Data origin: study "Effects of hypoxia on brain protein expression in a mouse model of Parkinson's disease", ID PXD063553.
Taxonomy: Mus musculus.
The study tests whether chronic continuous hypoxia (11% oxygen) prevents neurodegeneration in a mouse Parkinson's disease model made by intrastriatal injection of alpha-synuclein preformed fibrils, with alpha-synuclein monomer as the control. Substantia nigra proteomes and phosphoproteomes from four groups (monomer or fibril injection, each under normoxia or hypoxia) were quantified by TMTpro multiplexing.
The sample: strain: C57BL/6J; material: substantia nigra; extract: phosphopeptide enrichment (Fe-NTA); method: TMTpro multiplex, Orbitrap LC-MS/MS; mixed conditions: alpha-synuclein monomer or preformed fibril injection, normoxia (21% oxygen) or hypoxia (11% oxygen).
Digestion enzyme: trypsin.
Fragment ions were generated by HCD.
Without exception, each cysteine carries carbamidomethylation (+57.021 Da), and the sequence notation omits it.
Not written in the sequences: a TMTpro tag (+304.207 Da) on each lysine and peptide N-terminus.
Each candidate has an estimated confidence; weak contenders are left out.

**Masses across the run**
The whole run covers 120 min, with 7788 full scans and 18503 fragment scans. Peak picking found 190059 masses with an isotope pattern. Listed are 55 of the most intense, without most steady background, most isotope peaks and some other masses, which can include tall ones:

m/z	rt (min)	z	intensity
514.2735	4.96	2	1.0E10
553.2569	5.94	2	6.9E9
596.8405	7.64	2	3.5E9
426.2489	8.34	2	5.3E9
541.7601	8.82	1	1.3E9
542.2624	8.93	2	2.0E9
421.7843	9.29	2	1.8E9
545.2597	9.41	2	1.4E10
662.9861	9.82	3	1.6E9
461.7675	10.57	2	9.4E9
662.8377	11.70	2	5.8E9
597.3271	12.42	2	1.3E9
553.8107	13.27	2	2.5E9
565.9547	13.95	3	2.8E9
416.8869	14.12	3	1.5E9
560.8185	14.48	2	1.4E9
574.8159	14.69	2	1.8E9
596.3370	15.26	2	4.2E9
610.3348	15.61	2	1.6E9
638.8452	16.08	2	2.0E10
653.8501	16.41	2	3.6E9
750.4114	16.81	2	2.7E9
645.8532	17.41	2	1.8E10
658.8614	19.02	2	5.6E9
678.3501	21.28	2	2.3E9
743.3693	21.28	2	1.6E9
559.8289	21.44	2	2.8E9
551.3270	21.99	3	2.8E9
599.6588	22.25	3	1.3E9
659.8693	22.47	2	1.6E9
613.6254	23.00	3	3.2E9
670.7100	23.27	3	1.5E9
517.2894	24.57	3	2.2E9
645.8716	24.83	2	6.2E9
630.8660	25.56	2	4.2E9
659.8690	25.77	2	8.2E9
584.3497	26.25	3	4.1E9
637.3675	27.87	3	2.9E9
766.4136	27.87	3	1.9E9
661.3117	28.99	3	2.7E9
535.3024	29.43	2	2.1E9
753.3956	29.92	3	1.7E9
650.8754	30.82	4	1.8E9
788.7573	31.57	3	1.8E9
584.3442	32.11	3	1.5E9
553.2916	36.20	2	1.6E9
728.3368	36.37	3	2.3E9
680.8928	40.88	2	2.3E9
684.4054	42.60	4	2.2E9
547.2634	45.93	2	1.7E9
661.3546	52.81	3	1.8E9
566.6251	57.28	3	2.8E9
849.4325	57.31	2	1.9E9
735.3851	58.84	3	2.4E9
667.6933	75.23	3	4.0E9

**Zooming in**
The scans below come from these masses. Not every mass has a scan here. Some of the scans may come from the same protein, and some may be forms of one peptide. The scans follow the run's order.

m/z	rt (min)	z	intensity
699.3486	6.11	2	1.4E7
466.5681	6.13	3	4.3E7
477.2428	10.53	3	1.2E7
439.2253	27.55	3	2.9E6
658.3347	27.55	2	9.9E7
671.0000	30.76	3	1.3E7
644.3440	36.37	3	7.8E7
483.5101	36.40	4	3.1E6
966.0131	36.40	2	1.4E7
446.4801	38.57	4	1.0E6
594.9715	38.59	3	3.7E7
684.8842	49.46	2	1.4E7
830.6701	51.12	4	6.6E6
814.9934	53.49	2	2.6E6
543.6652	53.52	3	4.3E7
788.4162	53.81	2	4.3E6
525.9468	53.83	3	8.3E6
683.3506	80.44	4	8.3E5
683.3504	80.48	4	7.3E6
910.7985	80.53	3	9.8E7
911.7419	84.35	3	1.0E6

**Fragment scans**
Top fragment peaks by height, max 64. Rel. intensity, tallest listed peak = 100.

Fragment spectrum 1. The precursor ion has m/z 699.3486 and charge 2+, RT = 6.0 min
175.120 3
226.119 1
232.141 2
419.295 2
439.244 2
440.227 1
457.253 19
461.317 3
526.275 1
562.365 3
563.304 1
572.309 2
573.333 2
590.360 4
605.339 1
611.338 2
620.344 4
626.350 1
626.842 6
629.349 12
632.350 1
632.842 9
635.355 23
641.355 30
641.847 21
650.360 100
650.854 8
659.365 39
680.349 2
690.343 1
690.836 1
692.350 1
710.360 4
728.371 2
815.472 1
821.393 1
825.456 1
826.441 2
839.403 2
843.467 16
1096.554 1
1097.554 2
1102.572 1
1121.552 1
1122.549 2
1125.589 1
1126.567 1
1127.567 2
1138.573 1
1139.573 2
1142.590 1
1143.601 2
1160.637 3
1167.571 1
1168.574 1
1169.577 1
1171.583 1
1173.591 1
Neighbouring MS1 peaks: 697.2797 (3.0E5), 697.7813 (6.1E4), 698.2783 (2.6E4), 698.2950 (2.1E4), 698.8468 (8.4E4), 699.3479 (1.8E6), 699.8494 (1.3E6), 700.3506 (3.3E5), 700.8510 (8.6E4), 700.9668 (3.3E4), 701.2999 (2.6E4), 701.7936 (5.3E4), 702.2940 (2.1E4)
Possible peptides:
#1 REPSS[+79.9663]PQGR	confident, 98%
Fragment annotation: 650.360 is p-98^2; 457.253 is y4; 843.467 is b5-98; 590.360 is b2; 710.360 is y7-98; 461.317 is b1; 175.120 is y1; 562.365 is a2; 839.403 is y8-98; 232.141 is y2; 573.333 is b2-17; 439.244 is y4-18; 563.304 is b8-98^2; 440.227 is y4-17; 690.836 is p-17^2; 526.275 is y5-98; 226.119 is internal PQ; 690.343 is p-18^2

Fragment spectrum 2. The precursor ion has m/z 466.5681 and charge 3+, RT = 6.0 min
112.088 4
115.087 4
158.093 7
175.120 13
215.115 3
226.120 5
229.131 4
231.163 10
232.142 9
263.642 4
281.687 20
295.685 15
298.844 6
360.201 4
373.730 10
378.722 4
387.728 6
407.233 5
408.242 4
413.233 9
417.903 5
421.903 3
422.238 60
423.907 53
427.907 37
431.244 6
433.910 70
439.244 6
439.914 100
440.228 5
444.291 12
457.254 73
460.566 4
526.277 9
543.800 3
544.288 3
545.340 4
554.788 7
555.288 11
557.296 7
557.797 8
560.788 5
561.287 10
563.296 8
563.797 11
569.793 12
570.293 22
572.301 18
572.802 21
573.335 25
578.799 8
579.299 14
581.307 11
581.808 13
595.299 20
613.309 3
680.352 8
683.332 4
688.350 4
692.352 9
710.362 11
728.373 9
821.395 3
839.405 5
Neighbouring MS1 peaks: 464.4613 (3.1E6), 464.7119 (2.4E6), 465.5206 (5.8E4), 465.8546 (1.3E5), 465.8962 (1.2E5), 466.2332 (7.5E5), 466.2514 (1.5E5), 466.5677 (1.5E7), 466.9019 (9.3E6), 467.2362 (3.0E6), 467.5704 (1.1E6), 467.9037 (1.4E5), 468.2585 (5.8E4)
The same neutral mass as scan 1, at another charge and at about the same time. The peaks in common include scan 1's y1, y2 and y4.
Possible peptides:
#1 REPSS[+79.9663]PQGR	probable, 95%
Fragment annotation: 457.254 is y4; 433.910 is p-98^3; 422.238 is b5-98^2; 573.335 is b2-17; 295.685 is b2^2; 175.120 is y1; 710.362 is y7-98; 231.163 is b1^2; 526.277 is y5-98; 232.142 is y2; 158.093 is y1-17; 439.244 is y4-18; 387.728 is b4^2; 440.228 is y4-17; 839.405 is y8-98; 112.088 is imm(R-17); 229.131 is y4^2; 360.201 is y3; 378.722 is b4-18^2; 263.642 is y5-98^2; 460.566 is p-18^3; 613.309 is y6-98; 215.115 is y2-17

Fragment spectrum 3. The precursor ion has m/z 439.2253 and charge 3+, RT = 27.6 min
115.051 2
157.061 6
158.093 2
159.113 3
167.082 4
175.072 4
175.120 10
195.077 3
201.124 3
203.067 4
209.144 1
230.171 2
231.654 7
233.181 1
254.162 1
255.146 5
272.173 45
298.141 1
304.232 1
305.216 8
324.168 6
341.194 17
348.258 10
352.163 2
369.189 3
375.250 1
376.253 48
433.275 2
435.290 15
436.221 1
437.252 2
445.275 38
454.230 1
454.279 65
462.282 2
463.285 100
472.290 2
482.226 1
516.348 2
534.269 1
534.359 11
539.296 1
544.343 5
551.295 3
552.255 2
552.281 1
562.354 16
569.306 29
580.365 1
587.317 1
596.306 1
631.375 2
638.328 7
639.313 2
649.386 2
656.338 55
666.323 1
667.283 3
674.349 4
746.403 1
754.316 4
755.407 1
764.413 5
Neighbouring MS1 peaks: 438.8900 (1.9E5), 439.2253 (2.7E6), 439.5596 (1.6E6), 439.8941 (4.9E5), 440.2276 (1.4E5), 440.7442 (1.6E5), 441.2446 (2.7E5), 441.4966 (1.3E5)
Possible peptides:
#1 ASVSDLS[+79.9663]PR	confident, 99%
Fragment annotation: 463.285 is b2; 454.279 is y4-98; 656.338 is y6-98; 376.253 is b1; 272.173 is y2; 445.275 is b2-18; 569.306 is y5-98; 341.194 is y3-98; 562.354 is b3; 435.290 is a2; 534.359 is a3; 175.120 is y1; 348.258 is a1; 305.216 is intact tag; 255.146 is y2-17; 544.343 is b3-18; 764.413 is b5; 175.072 is internal SD-28; 203.067 is internal SD; 754.316 is y6; 667.283 is y5; 631.375 is b4-18; 158.093 is y1-17; 552.255 is y4; 649.386 is b4; 254.162 is y2-18; 755.407 is y7-98; 746.403 is b5-18

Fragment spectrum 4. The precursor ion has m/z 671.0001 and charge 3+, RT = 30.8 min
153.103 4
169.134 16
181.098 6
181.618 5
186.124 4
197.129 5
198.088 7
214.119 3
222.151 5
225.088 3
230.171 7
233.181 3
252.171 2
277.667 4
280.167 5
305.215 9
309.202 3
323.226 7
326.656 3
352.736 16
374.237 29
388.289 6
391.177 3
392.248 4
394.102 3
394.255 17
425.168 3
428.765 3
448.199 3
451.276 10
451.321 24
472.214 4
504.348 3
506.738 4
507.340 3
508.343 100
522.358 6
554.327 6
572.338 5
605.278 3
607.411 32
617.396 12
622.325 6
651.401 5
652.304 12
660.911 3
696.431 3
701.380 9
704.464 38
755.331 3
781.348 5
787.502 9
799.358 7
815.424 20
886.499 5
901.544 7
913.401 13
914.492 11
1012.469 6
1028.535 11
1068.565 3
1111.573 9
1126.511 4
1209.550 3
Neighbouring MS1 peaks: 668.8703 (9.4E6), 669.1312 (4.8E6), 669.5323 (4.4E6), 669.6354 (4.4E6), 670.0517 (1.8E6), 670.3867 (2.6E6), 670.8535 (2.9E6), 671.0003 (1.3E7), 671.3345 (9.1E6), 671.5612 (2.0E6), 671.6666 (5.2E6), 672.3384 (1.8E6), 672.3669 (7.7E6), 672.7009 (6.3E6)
Possible peptides:
#1 S[+79.9663]PTENVNT[+79.9663]PVGK	confident, 99%
Fragment annotation: 508.343 is y2; 704.464 is y4; 607.411 is y3; 451.321 is y1; 815.424 is b5-98; 394.255 is y5-98^2; 169.134 is internal PV-28; 352.736 is y4^2; 913.401 is b5; 652.304 is b3-18; 1028.535 is b7-98; 914.492 is b6-98; 451.276 is y6-98^2; 701.380 is b4-98; 305.215 is intact tag; 787.502 is y5-98; 799.358 is b4; 901.544 is y6-98; 1012.469 is b6; 781.348 is b4-18; 197.129 is internal PV; 572.338 is b3-98; 472.214 is b1; 1126.511 is b7; 186.124 is internal NV-28; 1209.550 is b8-98; 214.119 is internal NV

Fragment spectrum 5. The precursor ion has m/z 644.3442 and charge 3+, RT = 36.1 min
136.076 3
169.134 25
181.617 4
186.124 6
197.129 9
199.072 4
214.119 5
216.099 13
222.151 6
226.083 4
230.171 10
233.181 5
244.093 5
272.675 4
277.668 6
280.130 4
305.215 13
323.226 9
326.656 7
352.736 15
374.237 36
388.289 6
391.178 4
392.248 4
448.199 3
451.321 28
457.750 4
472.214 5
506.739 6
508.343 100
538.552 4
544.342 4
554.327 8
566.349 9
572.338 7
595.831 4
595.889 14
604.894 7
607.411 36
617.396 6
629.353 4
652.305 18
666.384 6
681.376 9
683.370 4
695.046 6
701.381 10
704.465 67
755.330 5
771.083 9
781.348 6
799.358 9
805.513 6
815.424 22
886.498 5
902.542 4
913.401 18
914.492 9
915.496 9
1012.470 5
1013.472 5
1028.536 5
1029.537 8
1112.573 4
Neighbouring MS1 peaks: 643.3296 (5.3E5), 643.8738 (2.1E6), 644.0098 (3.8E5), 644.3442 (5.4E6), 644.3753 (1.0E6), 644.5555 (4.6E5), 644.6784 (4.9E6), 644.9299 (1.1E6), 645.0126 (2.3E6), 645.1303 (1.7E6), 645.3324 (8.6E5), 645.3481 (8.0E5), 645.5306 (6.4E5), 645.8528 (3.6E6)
Compared with scan 4, this peptide measures about 79.97 Da lighter. Recurring here: scan 4's b4, b5, b6, y1, y2, y3, y4 and y4^2.
Possible peptides:
#1 S[+79.9663]PTENVNTPVGK	confident, 99%
Fragment annotation: 508.343 is y2; 704.465 is y4; 607.411 is y3; 451.321 is y1; 169.134 is internal PV-28; 815.424 is b5-98; 652.305 is b3-18; 913.401 is b5; 352.736 is y4^2; 216.099 is internal NT; 305.215 is intact tag; 701.381 is b4-98; 197.129 is internal PV; 799.358 is b4; 915.496 is b6-98 isotope; 914.492 is b6-98; 572.338 is b3-98; 781.348 is b4-18; 186.124 is internal NV-28; 805.513 is y5; 472.214 is b1; 1013.472 is b6 isotope; 1028.536 is b7-98; 1012.470 is b6; 214.119 is internal NV; 244.093 is internal EN; 226.083 is internal EN-18

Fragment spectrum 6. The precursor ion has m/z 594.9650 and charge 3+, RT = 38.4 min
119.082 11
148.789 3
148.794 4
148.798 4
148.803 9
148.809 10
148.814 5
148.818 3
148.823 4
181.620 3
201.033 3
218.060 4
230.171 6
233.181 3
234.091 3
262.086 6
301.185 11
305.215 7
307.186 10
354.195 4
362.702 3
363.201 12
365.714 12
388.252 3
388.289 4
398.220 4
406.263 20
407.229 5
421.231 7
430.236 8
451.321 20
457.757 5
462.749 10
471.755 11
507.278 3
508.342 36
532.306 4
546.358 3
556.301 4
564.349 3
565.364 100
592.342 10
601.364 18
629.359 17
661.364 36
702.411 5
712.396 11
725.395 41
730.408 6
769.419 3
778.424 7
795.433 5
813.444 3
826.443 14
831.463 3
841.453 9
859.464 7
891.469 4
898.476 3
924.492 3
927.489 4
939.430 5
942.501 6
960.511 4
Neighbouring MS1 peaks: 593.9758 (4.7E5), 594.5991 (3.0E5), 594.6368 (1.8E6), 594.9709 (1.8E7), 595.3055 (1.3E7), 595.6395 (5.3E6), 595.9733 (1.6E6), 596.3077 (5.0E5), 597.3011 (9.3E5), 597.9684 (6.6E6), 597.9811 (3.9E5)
Possible peptides:
#1 TWS[+79.9663]PTTCGGK	confident, 99%
Fragment annotation: 565.364 is y3; 725.395 is y4; 661.364 is b3-98; 508.342 is y2; 406.263 is b1; 451.321 is y1; 826.443 is y5; 363.201 is y4^2; 592.342 is b2; 305.215 is intact tag; 859.464 is b5-98; 262.086 is internal TC; 939.430 is b5-18; 218.060 is internal CG; 960.511 is b6-98; 927.489 is y6; 234.091 is internal TC-28; 564.349 is a2

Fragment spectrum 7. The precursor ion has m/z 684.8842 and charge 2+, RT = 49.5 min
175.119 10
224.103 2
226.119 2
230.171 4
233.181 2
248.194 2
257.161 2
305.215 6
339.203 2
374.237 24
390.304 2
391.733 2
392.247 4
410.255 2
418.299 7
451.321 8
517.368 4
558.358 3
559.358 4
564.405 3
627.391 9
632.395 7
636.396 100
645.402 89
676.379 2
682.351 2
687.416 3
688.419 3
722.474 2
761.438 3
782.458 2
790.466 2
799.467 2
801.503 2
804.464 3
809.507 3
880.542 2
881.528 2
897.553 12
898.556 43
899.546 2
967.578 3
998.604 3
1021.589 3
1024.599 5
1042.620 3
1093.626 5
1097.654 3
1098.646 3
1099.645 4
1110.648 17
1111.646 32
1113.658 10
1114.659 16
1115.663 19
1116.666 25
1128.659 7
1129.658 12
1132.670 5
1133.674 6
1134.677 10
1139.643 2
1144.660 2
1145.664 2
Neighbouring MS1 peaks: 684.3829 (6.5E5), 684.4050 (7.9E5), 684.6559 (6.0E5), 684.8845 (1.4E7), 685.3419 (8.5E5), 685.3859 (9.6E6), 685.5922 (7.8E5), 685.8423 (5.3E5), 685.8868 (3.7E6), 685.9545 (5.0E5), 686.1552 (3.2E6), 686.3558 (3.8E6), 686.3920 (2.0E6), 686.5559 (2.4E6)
Possible peptides:
#1 S[+79.9663]PLQSVVVR	probable, 90%
Fragment annotation: 897.553 is y8; 175.119 is y1; 305.215 is intact tag; 559.358 is y5; 687.416 is y6; 257.161 is y2-17; 682.351 is b3; 799.467 is b5-98

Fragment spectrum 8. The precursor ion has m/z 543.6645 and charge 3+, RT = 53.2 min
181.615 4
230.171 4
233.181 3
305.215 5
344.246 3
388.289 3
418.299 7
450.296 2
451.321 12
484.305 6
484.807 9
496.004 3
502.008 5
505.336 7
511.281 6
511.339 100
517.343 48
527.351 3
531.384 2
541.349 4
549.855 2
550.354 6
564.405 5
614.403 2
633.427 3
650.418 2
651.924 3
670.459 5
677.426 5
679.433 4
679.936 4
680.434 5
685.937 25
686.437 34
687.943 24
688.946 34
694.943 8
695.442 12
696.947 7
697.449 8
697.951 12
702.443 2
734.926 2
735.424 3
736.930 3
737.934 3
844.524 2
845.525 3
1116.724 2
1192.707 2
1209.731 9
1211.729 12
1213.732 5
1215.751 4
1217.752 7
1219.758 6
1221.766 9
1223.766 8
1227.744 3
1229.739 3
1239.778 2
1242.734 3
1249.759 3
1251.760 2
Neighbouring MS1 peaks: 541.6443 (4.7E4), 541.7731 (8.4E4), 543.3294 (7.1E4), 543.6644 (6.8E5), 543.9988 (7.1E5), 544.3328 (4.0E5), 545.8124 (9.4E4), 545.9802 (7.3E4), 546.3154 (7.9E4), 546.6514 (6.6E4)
Possible peptides:
#1 LLRPNS[+79.9663]LK	probable, 90%
Fragment annotation: 451.321 is y1; 418.299 is b1; 484.305 is b6-98^2; 670.459 is b3-17; 305.215 is intact tag; 564.405 is y2; 633.427 is y3-98; 344.246 is b3^2; 531.384 is b2; 844.524 is y5-98

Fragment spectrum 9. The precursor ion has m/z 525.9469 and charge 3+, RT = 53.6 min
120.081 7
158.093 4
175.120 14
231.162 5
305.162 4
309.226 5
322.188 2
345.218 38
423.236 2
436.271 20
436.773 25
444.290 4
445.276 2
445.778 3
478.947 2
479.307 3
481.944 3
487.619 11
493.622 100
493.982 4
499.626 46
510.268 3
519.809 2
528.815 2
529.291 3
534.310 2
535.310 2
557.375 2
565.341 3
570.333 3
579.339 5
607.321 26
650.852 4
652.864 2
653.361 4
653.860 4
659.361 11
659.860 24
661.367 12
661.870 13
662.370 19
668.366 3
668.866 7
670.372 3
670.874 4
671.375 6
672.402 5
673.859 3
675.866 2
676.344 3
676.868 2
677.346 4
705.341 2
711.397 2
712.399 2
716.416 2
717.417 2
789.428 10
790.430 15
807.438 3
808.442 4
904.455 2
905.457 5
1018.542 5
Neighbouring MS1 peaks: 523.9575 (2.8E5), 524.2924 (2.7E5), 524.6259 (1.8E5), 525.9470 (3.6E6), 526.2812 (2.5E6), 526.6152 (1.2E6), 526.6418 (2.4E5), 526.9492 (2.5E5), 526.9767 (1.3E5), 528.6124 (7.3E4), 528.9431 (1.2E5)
Possible peptides:
#1 RIDIS[+79.9663]PSTFR	confident, 99%
Fragment annotation: 345.218 is b3^2; 607.321 is y5; 436.271 is b5-98^2; 175.120 is y1; 789.428 is y7-98; 120.081 is imm(F); 672.402 is b3-17; 231.162 is b1^2; 305.162 is y2-17; 158.093 is y1-17; 676.344 is y6-98; 510.268 is y4; 322.188 is y2; 904.455 is y8-98; 557.375 is b2-17; 423.236 is y3

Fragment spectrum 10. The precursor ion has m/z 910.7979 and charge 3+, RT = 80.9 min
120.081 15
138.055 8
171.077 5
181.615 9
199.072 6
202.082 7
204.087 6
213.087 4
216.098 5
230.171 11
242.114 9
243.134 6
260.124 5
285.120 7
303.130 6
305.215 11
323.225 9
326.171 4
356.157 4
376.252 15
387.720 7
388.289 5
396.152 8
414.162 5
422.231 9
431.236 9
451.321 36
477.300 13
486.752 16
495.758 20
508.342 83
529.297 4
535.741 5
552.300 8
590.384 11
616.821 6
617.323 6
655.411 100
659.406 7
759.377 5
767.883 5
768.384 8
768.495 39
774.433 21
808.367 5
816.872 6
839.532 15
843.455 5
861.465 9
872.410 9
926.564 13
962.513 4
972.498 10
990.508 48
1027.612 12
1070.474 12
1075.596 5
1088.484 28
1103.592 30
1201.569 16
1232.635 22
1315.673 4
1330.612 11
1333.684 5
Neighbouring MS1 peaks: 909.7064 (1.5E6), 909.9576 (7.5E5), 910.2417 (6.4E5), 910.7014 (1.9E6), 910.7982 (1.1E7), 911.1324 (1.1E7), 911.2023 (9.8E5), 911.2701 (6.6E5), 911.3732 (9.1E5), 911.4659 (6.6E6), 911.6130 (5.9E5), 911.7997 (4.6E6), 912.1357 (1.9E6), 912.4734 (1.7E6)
Possible peptides:
#1 ATLS[+79.9663]DSEIETNSATSAIFGK	confident, 99%
Fragment annotation: 655.411 is y3; 508.342 is y2; 990.508 is b7-98; 768.495 is y4; 451.321 is y1; 1103.592 is b8-98; 1088.484 is b7; 1232.635 is b9-98; 774.433 is b5-98; 1201.569 is b8; 120.081 is imm(F); 376.252 is b1; 839.532 is y5; 926.564 is y6; 477.300 is b2; 1070.474 is b7-18; 1027.612 is y7; 1330.612 is b9; 305.215 is intact tag; 590.384 is b3; 872.410 is b5; 242.114 is internal SAT-18; 861.465 is b6-98; 202.082 is internal NS; 285.120 is internal TNS-18; 659.406 is b4-98; 243.134 is internal EI; 303.130 is internal TNS; 260.124 is internal SAT; 1333.684 is b10-98; 216.098 is internal TN

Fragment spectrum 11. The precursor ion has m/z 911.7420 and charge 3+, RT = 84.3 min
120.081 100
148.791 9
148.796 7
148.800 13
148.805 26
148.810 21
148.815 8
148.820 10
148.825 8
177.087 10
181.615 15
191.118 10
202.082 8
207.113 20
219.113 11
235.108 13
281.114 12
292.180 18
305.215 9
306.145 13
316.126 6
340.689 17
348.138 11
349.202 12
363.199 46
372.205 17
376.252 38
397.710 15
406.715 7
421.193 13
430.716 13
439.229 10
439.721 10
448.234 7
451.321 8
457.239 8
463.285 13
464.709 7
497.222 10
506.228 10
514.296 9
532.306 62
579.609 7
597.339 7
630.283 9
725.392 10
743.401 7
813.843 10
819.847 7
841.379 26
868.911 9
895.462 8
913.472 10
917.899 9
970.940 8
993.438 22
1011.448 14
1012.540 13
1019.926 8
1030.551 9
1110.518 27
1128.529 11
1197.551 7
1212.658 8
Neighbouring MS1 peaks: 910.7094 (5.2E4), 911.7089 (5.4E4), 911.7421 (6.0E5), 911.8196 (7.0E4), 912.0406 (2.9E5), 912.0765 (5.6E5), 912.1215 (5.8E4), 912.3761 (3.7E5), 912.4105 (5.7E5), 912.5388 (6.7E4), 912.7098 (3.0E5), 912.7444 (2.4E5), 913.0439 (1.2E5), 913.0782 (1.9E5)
Possible peptides:
#1 ASS[+79.9663]PNSTVSNNSTEGFGGIMSFAS	probable, 90%
Fragment annotation: 120.081 is imm(F); 532.306 is b3-98; 376.252 is b1; 1110.518 is b8-18; 841.379 is b5; 1011.448 is b7-18; 306.145 is y3-18; 463.285 is b2; 1128.529 is b8; 177.087 is y2; 305.215 is intact tag; 630.283 is b3; 1030.551 is b8-98; 1197.551 is b9-18; 743.401 is b5-98; 316.126 is internal SNN

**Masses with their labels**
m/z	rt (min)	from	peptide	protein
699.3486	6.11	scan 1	REPSS[+79.9663]PQGR	Madd
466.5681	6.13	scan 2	REPSS[+79.9663]PQGR	Madd
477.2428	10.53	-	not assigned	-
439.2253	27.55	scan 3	ASVSDLS[+79.9663]PR	Thrap3
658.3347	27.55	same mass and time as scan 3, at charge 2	ASVSDLS[+79.9663]PR	Thrap3
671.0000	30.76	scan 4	S[+79.9663]PTENVNT[+79.9663]PVGK	Madd
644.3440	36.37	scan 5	S[+79.9663]PTENVNTPVGK	Madd
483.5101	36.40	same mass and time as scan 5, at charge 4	S[+79.9663]PTENVNTPVGK	Madd
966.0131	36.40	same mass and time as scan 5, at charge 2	S[+79.9663]PTENVNTPVGK	Madd
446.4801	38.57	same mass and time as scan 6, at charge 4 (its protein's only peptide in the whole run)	TWS[+79.9663]PTTCGGK	Shb (rests on one peptide)
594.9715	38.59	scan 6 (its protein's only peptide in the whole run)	TWS[+79.9663]PTTCGGK	Shb (rests on one peptide)
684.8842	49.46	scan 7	S[+79.9663]PLQSVVVR	Thrap3
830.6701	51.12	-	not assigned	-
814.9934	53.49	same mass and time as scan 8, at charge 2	LLRPNS[+79.9663]LK	Madd
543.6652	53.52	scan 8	LLRPNS[+79.9663]LK	Madd
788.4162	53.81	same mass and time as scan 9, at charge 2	RIDIS[+79.9663]PSTFR	Thrap3
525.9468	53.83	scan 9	RIDIS[+79.9663]PSTFR	Thrap3
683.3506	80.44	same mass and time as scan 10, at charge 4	ATLS[+79.9663]DSEIETNSATSAIFGK	Madd
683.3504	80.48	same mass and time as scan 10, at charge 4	ATLS[+79.9663]DSEIETNSATSAIFGK	Madd
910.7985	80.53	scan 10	ATLS[+79.9663]DSEIETNSATSAIFGK	Madd
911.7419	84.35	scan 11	ASS[+79.9663]PNSTVSNNSTEGFGGIMSFAS	Madd

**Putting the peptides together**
- Scans 1, 2, 4, 5, 8, 10 and 11: 5 peptides of MAP kinase-activating death domain protein (Madd, Q80U28). These scans cover residues 807-814, 827-850, 925-933, 1058-1069 and 1234-1253 of its 1577 residues.
- Scans 3, 7 and 9: 3 peptides of Thyroid hormone receptor-associated protein 3 (Thrap3, Q569Z6). These scans cover residues 237-245, 253-261 and 675-684 of its 951 residues.